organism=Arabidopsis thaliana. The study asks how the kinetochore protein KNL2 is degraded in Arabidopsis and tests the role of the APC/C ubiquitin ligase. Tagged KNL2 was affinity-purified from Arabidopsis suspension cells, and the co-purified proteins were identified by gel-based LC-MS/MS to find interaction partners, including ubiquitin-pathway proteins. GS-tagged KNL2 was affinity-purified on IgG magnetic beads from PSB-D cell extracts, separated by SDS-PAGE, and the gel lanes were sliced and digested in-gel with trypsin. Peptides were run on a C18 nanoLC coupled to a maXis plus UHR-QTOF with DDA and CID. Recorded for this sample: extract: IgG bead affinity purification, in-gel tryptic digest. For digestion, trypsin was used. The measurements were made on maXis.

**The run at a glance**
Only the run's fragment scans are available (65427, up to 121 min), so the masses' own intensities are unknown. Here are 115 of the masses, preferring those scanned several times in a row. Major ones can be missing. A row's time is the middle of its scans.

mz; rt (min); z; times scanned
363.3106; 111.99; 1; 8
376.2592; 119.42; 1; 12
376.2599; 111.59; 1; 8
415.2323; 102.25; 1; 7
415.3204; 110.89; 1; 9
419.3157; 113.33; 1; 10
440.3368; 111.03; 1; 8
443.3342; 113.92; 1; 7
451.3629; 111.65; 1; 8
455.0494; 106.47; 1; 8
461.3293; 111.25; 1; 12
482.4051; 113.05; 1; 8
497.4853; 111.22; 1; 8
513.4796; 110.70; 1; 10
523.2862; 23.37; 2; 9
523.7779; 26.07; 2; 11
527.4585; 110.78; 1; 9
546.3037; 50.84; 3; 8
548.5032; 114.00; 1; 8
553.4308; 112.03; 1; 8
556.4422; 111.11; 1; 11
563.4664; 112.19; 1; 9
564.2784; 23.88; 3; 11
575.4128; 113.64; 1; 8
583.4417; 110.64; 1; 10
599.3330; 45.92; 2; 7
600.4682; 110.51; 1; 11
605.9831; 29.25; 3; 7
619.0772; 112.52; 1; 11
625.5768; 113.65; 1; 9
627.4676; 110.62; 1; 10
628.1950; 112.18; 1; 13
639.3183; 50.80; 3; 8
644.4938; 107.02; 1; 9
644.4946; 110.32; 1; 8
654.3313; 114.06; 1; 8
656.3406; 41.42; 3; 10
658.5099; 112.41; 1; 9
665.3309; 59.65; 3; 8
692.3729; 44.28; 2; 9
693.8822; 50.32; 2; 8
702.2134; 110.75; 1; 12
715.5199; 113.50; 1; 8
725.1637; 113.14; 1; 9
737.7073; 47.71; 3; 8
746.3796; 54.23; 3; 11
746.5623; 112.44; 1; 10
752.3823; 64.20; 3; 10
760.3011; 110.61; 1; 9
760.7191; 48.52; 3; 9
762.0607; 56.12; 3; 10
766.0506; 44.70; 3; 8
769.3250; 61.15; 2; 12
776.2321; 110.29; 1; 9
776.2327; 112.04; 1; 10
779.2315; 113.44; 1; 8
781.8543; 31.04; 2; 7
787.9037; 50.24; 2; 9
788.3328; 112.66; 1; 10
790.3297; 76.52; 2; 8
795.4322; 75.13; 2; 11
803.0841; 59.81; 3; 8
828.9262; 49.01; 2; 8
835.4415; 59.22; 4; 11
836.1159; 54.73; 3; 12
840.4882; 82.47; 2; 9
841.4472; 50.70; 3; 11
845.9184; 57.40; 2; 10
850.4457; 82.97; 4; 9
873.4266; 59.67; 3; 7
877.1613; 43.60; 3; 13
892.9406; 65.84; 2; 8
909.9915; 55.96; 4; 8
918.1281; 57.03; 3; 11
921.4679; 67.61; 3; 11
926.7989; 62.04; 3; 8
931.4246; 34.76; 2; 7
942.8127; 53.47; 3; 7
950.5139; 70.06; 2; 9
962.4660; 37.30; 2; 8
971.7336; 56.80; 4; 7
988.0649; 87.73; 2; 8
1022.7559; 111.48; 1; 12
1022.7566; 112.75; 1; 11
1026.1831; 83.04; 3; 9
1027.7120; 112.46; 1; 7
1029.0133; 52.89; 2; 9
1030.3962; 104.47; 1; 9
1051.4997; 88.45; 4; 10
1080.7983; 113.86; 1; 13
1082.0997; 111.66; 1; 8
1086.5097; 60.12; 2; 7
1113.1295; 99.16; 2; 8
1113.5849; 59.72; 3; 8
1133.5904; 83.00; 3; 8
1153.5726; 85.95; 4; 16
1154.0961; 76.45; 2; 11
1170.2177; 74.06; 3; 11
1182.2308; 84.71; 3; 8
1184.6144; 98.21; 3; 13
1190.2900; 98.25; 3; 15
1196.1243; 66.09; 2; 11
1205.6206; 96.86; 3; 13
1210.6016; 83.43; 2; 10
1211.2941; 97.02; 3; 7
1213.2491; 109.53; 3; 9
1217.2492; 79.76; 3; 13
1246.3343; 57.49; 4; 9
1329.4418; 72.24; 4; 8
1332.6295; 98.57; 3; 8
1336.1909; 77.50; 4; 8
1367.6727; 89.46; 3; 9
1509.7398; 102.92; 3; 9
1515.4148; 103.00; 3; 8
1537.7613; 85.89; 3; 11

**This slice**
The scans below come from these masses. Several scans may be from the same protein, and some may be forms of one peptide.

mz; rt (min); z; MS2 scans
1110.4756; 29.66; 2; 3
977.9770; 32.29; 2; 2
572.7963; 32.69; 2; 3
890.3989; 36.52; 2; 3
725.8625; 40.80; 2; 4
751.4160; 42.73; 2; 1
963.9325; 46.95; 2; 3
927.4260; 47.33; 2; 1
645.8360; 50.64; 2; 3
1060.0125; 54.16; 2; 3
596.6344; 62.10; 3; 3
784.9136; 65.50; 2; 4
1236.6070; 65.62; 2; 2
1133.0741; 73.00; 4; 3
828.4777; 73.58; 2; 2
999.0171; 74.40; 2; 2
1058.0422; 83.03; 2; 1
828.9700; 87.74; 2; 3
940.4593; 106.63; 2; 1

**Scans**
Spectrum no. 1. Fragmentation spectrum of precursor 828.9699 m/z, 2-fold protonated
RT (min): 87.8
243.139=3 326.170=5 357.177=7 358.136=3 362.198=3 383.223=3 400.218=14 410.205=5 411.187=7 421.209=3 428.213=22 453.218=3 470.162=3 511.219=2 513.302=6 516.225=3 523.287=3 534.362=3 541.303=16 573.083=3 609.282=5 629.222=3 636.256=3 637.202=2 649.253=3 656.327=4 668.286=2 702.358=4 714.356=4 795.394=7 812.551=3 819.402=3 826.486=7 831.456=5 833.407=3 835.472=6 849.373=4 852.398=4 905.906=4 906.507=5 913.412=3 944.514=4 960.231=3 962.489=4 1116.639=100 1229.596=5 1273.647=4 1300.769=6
Best match: N[Deamidated]GALALPLAAIEFVTR
How sure: 0.75
Next best: something unlisted, 0.25
Protein: Probable ubiquitin-conjugating enzyme E2 23 (UBC23, Q9ZVX1), if the peptide is right
Assigned peaks: b4 357.177, a5 400.218, b5-H2O 410.205, b5-NH3 411.187, b5 428.213, a6 513.302, b6-H2O 523.287, b6 541.303, y7 835.472, y8 906.507, y10 1116.639, y12 1300.769

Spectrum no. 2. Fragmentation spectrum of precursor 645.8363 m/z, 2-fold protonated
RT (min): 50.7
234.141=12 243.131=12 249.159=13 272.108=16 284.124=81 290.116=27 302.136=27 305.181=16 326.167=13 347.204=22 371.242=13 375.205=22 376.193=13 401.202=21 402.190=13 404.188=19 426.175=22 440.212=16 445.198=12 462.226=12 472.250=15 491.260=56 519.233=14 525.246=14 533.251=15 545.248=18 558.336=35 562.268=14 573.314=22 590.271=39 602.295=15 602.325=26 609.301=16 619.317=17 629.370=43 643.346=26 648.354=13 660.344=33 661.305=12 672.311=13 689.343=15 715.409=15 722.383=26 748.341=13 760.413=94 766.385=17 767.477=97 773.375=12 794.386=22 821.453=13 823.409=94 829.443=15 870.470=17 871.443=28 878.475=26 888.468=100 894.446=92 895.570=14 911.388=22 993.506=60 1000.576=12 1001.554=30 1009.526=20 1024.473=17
Best match: ASMIQMAAQALR
How sure: 0.90
Protein: Galactose oxidase/kelch repeat superfamily protein (AXX17_At2g33070, A0A178VRJ0)
Assigned peaks: b3-H2O 272.108, b3 290.116, y5 558.336, y6 629.370, y7 760.413, y8-NH3 871.443, y8 888.468, y9 1001.554

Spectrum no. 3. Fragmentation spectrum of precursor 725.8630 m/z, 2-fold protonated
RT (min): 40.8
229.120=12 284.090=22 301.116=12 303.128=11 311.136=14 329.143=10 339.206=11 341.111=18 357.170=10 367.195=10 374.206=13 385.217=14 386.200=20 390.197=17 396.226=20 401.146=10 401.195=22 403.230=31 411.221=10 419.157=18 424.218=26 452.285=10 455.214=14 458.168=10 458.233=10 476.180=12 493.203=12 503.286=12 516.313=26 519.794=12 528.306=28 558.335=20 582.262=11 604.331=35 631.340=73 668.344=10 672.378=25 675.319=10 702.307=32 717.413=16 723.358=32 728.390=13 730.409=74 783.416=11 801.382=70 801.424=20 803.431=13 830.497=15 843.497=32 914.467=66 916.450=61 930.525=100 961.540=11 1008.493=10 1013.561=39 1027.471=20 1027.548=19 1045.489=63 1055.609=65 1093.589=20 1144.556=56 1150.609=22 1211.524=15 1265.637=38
Best match: GQDGYSIVDLQQK
How sure: 0.99
Protein: Galactose oxidase/kelch repeat superfamily protein (AXX17_At2g33070, A0A178VRJ0)
Assigned peaks: b3-NH3 284.090, b3 301.116, b4-NH3 341.111, y3-H2O 385.217, y3-NH3 386.200, y3 403.230, y4 516.313, y5 631.340, y6 730.409, y7 843.497, y8 930.525, y9 1093.589, y10 1150.609, y11 1265.637
Probably mixed in: M[Oxidation]AKPEEVLIVEDENGNIVR/3 at m/z 724.37, with y5 558.335, y6 672.378, b7 801.382, y7 801.424, b8 914.467, y8 916.450, b9 1027.548, y9 1045.489, y10 1144.556

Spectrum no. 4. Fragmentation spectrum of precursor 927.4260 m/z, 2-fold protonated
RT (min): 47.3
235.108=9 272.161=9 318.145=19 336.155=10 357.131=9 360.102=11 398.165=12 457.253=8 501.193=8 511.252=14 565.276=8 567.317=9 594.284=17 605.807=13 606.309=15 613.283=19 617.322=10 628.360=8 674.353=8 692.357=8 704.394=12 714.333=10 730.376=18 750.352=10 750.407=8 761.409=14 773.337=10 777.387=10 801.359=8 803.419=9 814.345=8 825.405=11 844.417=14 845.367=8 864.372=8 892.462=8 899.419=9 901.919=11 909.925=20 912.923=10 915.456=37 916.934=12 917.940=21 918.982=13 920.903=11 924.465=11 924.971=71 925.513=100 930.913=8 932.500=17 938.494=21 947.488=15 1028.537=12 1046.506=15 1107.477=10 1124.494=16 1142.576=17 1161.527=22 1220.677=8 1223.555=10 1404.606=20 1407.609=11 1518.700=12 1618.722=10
Best match: DIESSVVTEDETLDSSK
How sure: 0.60
Next best: something unlisted, 0.40
Protein: E3 ubiquitin-protein ligase SHPRH (AXX17_At2g37910, A0A178VP86), if the peptide is right
Assigned peaks: b6-H2O 613.283, b7 730.376, y10-NH3 1107.477, y10 1124.494, y11 1223.555

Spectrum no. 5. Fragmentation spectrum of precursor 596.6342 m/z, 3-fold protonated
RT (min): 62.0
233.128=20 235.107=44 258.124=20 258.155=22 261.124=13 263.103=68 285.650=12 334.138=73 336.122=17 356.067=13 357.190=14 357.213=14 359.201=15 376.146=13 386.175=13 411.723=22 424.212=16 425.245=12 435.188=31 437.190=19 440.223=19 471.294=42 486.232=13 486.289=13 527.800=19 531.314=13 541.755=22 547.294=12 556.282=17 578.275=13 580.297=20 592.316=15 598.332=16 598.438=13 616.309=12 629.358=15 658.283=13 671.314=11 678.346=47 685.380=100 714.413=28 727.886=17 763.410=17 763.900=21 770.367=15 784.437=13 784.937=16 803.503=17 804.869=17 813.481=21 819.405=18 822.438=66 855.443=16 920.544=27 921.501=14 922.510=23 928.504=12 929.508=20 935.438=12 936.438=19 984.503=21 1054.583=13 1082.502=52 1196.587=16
Best match: DFAVGDYVVHGPWLGR
How sure: 0.99
Protein: Probable ubiquitin-conjugating enzyme E2 23 (UBC23, Q9ZVX1)
Assigned peaks: a2 235.107, b2 263.103, b3 334.138, internal-GDY 336.122, internal-WLG 357.190, y7++ 411.723, internal-VGDY 435.188, y4 531.314, y10++ 592.316, y12++ 678.346, y6 685.380, y13++ 727.886, y14++ 763.410, y7 822.438, y8 921.501

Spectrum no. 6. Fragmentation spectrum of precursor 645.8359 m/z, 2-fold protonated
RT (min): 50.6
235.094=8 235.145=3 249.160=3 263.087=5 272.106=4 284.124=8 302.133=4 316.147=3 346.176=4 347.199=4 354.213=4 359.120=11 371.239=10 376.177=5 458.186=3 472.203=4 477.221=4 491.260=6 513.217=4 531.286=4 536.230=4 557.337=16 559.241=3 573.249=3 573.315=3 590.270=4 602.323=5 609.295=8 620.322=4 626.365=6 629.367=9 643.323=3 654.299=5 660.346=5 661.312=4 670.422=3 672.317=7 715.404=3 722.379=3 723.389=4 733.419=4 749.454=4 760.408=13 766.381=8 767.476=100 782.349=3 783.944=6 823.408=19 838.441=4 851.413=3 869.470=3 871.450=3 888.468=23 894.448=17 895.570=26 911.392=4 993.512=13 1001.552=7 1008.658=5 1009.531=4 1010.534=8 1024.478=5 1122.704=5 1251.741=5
Same precursor as scan 2 and at about the same time. Shared peaks include that scan's y6, y7, y8 and y9.
Best match: ASMIQMAAQALR
How sure: 0.90
Protein: Galactose oxidase/kelch repeat superfamily protein (AXX17_At2g33070, A0A178VRJ0)
Assigned peaks: b3-H2O 272.106, y6 629.367, y7 760.408, y8-NH3 871.450, y8 888.468, y9 1001.552

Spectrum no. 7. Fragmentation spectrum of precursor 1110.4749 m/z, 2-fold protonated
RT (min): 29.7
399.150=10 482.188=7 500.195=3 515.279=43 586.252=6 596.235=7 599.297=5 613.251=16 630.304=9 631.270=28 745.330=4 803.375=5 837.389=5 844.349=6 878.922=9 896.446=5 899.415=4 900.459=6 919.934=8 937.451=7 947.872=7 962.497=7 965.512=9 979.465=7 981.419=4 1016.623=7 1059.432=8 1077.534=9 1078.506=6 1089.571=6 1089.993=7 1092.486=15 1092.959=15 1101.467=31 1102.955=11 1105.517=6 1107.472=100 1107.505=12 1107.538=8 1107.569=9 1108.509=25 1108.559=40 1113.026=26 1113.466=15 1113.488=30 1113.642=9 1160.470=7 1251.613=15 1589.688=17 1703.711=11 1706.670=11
Best match: QAESTNPSDETDSLDDPSPSK
How sure: 0.90
Protein: Probable ubiquitin-conjugating enzyme E2 23 (UBC23, Q9ZVX1)
Assigned peaks: b4-NH3 399.150, b5-NH3 500.195, y5 515.279, b6-H2O 613.251, y6 630.304, b6 631.270, y7 745.330, b10 1059.432, parent-H2O++ 1101.467, b11 1160.470, y15 1589.688, y16 1703.711

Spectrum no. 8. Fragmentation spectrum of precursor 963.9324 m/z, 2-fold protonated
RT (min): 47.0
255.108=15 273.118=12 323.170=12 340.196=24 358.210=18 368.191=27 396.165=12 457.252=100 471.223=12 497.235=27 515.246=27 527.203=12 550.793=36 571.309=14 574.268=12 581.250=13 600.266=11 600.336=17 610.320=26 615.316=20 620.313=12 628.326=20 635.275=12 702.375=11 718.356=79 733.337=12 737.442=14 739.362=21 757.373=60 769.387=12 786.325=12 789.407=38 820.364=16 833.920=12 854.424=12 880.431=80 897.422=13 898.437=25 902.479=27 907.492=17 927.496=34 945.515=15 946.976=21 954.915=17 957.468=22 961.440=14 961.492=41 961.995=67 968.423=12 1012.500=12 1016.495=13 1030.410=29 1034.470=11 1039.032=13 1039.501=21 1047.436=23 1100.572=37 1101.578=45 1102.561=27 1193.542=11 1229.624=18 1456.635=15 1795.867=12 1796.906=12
Best match: NNLEEDANFPYYPGQR
How sure: 0.90
Protein: Probable ubiquitin-conjugating enzyme E2 23 (UBC23, Q9ZVX1)
Assigned peaks: y4 457.252, b4 471.223, b5 600.266, y5 620.313, b7 786.325, y7 880.431, b9-NH3 1030.410, b9 1047.436, y12 1456.635

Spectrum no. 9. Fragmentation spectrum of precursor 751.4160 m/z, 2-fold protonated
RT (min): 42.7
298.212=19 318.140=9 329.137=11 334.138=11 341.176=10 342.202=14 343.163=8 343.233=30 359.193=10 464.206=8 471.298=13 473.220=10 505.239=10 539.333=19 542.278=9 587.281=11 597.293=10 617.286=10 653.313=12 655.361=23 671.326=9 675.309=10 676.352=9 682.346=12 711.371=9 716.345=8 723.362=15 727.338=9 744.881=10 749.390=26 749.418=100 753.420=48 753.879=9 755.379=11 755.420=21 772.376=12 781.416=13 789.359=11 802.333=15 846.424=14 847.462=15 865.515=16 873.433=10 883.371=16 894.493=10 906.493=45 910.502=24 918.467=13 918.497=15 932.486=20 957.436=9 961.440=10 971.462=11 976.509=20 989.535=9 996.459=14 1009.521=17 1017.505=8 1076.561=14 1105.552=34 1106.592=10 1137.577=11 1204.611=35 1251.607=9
Best match: AILVEEYNVQPVK
How sure: 0.99
Protein: Serine/threonine-protein phosphatase PP2A-1 catalytic subunit (PP2A1, Q07099) (or a close relative)
Assigned peaks: b3 298.212, internal-LVE 342.202, y3 343.233, y4 471.298, internal-YNVQ 505.239, b6 655.361, y7 847.462, b8 932.486, y8 976.509, y9 1105.552, y10 1204.611

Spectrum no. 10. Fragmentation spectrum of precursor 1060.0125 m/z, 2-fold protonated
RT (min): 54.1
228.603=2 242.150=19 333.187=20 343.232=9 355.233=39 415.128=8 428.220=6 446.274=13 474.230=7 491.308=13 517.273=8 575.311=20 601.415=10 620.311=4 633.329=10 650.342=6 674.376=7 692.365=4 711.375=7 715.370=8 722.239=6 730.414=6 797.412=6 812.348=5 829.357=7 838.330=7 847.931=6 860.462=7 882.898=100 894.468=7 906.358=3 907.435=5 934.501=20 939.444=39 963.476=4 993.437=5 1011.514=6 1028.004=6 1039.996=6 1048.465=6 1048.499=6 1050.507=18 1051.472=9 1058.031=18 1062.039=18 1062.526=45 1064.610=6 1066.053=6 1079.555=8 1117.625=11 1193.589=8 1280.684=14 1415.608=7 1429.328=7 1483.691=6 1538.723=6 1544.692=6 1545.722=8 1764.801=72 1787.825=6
Best match: LQIPEESEDQEFVELGTR
How sure: 0.99
Protein: Galactose oxidase/kelch repeat superfamily protein (AXX17_At2g33070, A0A178VRJ0)
Assigned peaks: b2 242.150, y3 333.187, b3 355.233, y4 446.274, y5 575.311, y6 674.376, b6-H2O 692.365, b7 797.412, y15++ 882.898, y16++ 939.444, y10 1193.589, y13 1538.723, b13 1544.692, y15 1764.801

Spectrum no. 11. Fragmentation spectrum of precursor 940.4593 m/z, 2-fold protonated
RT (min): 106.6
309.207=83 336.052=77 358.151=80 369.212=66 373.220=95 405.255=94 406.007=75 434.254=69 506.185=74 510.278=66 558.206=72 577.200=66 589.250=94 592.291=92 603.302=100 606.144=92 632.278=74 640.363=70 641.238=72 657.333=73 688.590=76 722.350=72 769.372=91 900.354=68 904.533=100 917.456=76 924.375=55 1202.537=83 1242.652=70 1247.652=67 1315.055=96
Best match: unknown

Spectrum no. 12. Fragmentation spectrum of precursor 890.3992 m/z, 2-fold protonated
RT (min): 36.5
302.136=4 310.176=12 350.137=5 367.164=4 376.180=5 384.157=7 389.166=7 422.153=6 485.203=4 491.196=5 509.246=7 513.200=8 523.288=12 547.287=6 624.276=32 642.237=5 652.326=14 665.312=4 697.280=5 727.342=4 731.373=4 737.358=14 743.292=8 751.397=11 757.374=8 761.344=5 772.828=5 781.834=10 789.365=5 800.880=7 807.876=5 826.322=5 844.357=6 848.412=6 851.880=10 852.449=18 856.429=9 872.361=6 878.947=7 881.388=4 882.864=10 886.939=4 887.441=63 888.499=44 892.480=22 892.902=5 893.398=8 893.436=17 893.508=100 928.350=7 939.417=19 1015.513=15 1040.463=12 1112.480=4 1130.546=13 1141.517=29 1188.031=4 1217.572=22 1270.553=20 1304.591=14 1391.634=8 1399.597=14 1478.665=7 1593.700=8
Best match: SVDSSSSDYTVENVYK
How sure: 0.99
Protein: Probable ubiquitin-conjugating enzyme E2 23 (UBC23, Q9ZVX1)
Assigned peaks: b3 302.136, y2 310.176, b4 389.166, y4 523.288, y5 652.326, y6 751.397, y7 852.449, parent-H2O++ 881.388, b9 928.350, y8 1015.513, y9 1130.546, y10 1217.572, y11 1304.591, y12 1391.634, y13 1478.665, y14 1593.700

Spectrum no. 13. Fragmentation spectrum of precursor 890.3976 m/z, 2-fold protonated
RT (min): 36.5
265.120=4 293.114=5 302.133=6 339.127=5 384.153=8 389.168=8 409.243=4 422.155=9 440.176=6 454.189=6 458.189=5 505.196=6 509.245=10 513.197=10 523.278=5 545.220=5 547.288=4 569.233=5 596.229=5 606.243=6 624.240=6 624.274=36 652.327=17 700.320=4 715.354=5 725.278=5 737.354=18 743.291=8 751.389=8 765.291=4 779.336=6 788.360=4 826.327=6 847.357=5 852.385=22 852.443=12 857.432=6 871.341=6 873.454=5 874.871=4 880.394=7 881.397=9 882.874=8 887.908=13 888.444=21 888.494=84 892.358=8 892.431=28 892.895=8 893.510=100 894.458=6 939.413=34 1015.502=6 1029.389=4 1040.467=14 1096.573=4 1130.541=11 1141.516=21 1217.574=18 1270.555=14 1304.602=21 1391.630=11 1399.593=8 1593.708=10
The same precursor as scan 12 and at about the same time. The peaks in common include that scan's y6, y7, y8, y9, y10, y11, y12 and y14.
Best match: SVDSSSSDYTVENVYK
How sure: 0.99
Protein: Probable ubiquitin-conjugating enzyme E2 23 (UBC23, Q9ZVX1)
Assigned peaks: b3 302.133, b4 389.168, y3 409.243, b5-H2O 458.189, y4 523.278, b6-H2O 545.220, y5 652.327, y6 751.389, b8 765.291, y14-H2O++ 788.360, y7 852.443, parent-H2O++ 881.397, y8 1015.502, b10 1029.389, y9 1130.541, y10 1217.574, y11 1304.602, y12 1391.630, y14 1593.708

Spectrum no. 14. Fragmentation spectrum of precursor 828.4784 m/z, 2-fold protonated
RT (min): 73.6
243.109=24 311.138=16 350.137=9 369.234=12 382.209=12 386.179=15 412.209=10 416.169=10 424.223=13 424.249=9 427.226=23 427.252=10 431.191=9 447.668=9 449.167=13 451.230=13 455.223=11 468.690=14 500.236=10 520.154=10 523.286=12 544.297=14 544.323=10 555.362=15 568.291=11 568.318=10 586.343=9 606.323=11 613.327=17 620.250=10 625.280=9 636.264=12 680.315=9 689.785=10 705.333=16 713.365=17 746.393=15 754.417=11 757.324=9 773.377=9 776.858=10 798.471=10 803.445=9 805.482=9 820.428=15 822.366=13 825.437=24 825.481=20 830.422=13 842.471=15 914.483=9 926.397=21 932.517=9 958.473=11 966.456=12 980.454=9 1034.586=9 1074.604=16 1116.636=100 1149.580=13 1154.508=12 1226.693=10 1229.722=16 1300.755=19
Best match: NGALALPLAAIEFVTR
How sure: 0.90
Protein: Probable ubiquitin-conjugating enzyme E2 23 (UBC23, Q9ZVX1)
Assigned peaks: b3 243.109, b5 427.226, b6-NH3 523.286, y10 1116.636, y11 1229.722, y12 1300.755

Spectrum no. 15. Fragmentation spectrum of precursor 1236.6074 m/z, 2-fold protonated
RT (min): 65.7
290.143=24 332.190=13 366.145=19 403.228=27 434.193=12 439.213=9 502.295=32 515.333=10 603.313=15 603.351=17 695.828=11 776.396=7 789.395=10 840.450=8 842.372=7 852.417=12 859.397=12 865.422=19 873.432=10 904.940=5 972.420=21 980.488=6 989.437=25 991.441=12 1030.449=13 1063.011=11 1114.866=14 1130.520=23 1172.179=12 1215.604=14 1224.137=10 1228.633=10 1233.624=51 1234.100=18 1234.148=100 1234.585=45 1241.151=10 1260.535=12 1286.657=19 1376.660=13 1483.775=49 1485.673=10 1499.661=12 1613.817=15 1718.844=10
Best match: VLWMDNTEPVQDINDVTVIDR
How sure: 0.90
Protein: Probable ubiquitin-conjugating enzyme E2 23 (UBC23, Q9ZVX1)
Assigned peaks: y2 290.143, y3 403.228, y4 502.295, y5 603.351, b7-H2O 842.372, b8-NH3 972.420, b8 989.437, y19++ 1130.520, y13 1483.775

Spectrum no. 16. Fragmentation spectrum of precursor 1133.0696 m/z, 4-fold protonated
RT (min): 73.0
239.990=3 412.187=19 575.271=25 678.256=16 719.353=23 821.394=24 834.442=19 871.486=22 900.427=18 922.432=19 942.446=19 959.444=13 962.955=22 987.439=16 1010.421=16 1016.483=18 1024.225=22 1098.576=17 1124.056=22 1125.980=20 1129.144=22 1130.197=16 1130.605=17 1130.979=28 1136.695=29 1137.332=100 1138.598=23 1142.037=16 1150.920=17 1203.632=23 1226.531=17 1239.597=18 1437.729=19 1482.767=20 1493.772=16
Best match: unknown

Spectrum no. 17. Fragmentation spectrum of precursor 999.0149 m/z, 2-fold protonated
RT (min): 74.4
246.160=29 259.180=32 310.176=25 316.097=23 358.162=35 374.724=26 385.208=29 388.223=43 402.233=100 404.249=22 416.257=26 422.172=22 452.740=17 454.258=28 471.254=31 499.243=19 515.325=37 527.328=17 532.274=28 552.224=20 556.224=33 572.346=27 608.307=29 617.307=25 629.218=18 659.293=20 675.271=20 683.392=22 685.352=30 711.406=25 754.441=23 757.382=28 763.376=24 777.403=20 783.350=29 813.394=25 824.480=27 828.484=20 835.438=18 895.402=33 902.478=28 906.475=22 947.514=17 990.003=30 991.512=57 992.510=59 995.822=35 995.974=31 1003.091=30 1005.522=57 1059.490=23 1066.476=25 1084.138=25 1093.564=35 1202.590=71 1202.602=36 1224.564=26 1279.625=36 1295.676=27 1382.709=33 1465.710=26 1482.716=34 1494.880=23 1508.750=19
Best match: [Delta:H(2)C(2)]-IFTTQSSLTSADFGLPGTK
How sure: 0.40
Next best: something unlisted, 0.60
Protein: Galactose oxidase/kelch repeat superfamily protein (AXX17_At2g33070, A0A178VRJ0), if the peptide is right
Assigned peaks: a2 259.180, y4-NH3 385.208, b3 388.223, y4 402.233, b4-H2O 471.254, y5 515.325, y6 572.346, parent-H2O++ 990.003, y10 992.510, b9 1005.522, y11 1093.564, b14-NH3 1465.710, b14 1482.716, y15 1508.750

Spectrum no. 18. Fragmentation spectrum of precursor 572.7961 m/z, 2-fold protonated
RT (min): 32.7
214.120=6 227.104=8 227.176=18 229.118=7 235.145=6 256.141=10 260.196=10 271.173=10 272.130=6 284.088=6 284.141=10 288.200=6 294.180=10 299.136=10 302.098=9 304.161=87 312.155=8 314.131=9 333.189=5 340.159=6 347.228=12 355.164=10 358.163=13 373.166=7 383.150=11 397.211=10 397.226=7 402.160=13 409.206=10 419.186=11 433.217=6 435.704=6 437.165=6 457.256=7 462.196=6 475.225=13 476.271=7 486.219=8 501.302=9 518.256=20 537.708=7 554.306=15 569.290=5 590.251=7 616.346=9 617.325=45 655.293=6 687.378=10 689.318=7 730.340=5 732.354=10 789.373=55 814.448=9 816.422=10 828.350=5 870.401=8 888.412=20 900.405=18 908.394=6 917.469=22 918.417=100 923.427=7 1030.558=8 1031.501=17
Best match: LIEGDVVDER
How sure: 0.99
Protein: Galactose oxidase/kelch repeat superfamily protein (AXX17_At2g33070, A0A178VRJ0)
Assigned peaks: b2 227.176, internal-EGD-H2O 284.088, internal-EGD 302.098, y2 304.161, y6-NH3++ 358.163, y3-NH3 402.160, y3 419.186, y4 518.256, y5 617.325, y6 732.354, y7 789.373, y8-H2O 900.405, y8 918.417, y9 1031.501

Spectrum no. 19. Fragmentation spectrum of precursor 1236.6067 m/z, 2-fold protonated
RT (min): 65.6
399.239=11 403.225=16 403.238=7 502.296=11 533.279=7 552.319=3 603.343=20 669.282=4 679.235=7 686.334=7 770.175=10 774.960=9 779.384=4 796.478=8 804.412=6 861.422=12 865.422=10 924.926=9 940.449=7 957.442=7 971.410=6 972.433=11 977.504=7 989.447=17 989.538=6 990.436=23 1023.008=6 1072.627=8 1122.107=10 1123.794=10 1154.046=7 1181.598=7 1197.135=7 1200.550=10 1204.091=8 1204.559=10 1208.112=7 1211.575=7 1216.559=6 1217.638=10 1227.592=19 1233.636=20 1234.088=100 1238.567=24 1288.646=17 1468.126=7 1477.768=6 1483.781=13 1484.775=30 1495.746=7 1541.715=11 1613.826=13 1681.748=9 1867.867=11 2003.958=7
Same precursor as scan 15 and at about the same time. The peaks in common include that scan's b8, y3, y4, y5 and y13.
Best match: VLWMDNTEPVQDINDVTVIDR
How sure: 0.90
Protein: Probable ubiquitin-conjugating enzyme E2 23 (UBC23, Q9ZVX1)
Assigned peaks: b3 399.239, y3 403.225, y4 502.296, y5 603.343, b8 989.447, parent-H2O++ 1227.592, y13 1483.781, b13 1541.715

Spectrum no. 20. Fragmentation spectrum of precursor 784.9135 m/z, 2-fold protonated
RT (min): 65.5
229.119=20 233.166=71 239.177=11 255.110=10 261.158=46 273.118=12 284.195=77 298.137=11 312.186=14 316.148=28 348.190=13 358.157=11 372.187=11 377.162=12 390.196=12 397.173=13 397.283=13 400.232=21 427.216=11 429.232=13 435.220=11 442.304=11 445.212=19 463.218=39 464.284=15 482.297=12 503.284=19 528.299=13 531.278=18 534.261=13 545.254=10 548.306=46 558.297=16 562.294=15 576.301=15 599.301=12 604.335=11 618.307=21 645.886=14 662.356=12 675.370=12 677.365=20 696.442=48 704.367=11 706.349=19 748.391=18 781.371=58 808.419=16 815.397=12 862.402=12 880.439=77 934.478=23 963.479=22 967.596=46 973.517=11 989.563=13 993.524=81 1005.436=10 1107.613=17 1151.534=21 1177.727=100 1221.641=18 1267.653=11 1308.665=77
Best match: FLSDIIVYDIENK
How sure: 0.99
Protein: Galactose oxidase/kelch repeat superfamily protein (AXX17_At2g33070, A0A178VRJ0)
Assigned peaks: a2 233.166, b2 261.158, internal-LSD-H2O 298.137, internal-LSD 316.148, b3 348.190, internal-DIE 358.157, y3-H2O 372.187, y3 390.196, internal-LSDI 429.232, a4 435.220, b4-H2O 445.212, b4 463.218, y4 503.284, a5 548.306, b5-H2O 558.297, b5 576.301, y5 618.307, y6 781.371, y7 880.439, y8 993.524, y10 1221.641, b11 1308.665

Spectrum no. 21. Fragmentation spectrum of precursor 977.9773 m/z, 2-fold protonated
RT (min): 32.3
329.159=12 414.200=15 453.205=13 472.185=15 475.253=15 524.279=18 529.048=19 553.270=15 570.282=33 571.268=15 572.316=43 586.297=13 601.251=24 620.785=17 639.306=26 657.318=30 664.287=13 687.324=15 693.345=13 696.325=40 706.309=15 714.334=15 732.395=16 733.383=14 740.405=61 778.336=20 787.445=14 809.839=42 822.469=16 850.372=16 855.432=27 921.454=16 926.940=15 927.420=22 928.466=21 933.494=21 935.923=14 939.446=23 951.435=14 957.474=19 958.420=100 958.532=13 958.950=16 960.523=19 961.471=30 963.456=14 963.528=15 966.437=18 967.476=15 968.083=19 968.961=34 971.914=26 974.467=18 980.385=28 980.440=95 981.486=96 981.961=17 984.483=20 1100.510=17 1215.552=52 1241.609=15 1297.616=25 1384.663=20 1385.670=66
Best match: SPAQSVSGGSLEDPAPVNSR
How sure: 0.90
Protein: Uncharacterized protein (C24_LOCUS15019, A0A5S9XIU0)
Assigned peaks: b5-H2O 453.205, y4 475.253, b6-NH3 553.270, b6 570.282, y5 572.316, b7-H2O 639.306, b7 657.318, y14++ 693.345, b8-H2O 696.325, b8 714.334, y7 740.405, y8 855.432, parent-H2O++ 968.961, y9 984.483, b12 1100.510, b13 1215.552, y12 1241.609, y14 1385.670

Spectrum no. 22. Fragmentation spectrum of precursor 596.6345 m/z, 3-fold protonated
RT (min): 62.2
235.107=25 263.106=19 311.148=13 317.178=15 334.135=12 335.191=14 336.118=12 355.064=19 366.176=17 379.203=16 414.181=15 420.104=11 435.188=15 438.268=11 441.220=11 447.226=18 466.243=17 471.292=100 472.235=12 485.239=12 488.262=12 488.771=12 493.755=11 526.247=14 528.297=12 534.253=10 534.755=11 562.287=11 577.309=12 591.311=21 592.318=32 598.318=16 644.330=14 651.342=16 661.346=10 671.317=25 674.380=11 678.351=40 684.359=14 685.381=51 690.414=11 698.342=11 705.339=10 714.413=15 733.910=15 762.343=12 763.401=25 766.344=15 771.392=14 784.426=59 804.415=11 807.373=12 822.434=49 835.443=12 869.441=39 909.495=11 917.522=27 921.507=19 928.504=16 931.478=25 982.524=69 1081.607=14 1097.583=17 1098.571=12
Same precursor as scan 5 and at about the same time. The peaks in common include scan 5's b2, b3, y6, y7, y8, y10++, y12++ and y14++.
Best match: DFAVGDYVVHGPWLGR
How sure: 0.90
Protein: Probable ubiquitin-conjugating enzyme E2 23 (UBC23, Q9ZVX1)
Assigned peaks: a2 235.107, b2 263.106, b3 334.135, internal-GDY 336.118, internal-VGDY 435.188, y10++ 592.318, y12++ 678.351, y6 685.381, y14++ 763.401, y7 822.434, y8 921.507

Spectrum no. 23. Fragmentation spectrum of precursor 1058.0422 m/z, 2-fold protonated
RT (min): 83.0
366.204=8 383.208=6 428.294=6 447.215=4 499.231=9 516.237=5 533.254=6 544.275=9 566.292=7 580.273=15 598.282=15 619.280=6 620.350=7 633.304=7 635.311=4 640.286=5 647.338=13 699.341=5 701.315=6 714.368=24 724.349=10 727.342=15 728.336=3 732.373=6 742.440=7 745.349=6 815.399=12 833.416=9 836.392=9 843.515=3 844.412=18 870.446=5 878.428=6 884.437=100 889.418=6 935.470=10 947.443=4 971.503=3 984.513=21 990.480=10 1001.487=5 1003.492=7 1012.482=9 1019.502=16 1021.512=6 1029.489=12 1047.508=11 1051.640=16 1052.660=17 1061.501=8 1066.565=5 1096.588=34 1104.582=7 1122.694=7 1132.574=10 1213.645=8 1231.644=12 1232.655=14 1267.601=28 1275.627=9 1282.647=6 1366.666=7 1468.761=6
Best match: LTFGDLWWLVPEDDPIAK
How sure: 0.90
Protein: Galactose oxidase/kelch repeat superfamily protein (AXX17_At2g33070, A0A178VRJ0)
Assigned peaks: y4 428.294, b5-H2O 516.237, b6 647.338, b7-H2O 815.399, b7 833.416, y8 884.437, y17++ 1001.487, b8 1019.502, y10 1096.588, a9 1104.582, b9 1132.574, b10-H2O 1213.645, b10 1231.644, b10 isotope 1232.655, y11 1282.647, y12 1468.761

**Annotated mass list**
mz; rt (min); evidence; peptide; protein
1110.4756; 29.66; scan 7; QAESTNPSDETDSLDDPSPSK; UBC23
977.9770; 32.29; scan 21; SPAQSVSGGSLEDPAPVNSR; Uncharacterized protein (A0A5S9XIU0)
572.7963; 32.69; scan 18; LIEGDVVDER; Galactose oxidase/kelch repeat superfamily protein (A0A178VRJ0)
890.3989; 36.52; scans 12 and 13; SVDSSSSDYTVENVYK; UBC23
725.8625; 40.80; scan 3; GQDGYSIVDLQQK; Galactose oxidase/kelch repeat superfamily protein (A0A178VRJ0)
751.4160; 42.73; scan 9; AILVEEYNVQPVK; PP2A1 (or a close relative)
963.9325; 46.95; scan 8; NNLEEDANFPYYPGQR; UBC23
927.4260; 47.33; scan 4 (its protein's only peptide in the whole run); DIESSVVTEDETLDSSK (uncertain); E3 ubiquitin-protein ligase SHPRH (A0A178VP86), if the peptide is right (rests on one peptide)
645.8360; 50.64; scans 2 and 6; ASMIQMAAQALR; Galactose oxidase/kelch repeat superfamily protein (A0A178VRJ0)
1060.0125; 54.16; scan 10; LQIPEESEDQEFVELGTR; Galactose oxidase/kelch repeat superfamily protein (A0A178VRJ0)
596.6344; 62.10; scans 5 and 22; DFAVGDYVVHGPWLGR; UBC23
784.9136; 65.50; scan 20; FLSDIIVYDIENK; Galactose oxidase/kelch repeat superfamily protein (A0A178VRJ0)
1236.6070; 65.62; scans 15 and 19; VLWMDNTEPVQDINDVTVIDR; UBC23
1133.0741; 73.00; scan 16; unassigned; -
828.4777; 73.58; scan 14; NGALALPLAAIEFVTR; UBC23
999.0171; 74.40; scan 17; [Delta:H(2)C(2)]-IFTTQSSLTSADFGLPGTK (only a guess); Galactose oxidase/kelch repeat superfamily protein (A0A178VRJ0), if the peptide is right
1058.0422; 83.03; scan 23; LTFGDLWWLVPEDDPIAK; Galactose oxidase/kelch repeat superfamily protein (A0A178VRJ0)
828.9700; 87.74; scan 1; N[Deamidated]GALALPLAAIEFVTR (uncertain); UBC23, if the peptide is right
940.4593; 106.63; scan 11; unassigned; -

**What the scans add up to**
- Scans 2, 3, 6, 10, 18, 20 and 23: 6 peptides of Galactose oxidase/kelch repeat superfamily protein (AXX17_At2g33070, A0A178VRJ0). These scans cover residues 44-56, 314-331, 363-375 and 386-425 of its 525 residues. Scan 17 may belong here too.
- Scans 5, 7, 8, 12, 13, 14, 15, 19 and 22: 6 peptides of Probable ubiquitin-conjugating enzyme E2 23 (UBC23, Q9ZVX1). These scans cover residues 123-143, 194-209, 243-258, 717-732 and 744-780 of its 1102 residues. Scan 1 may belong here too.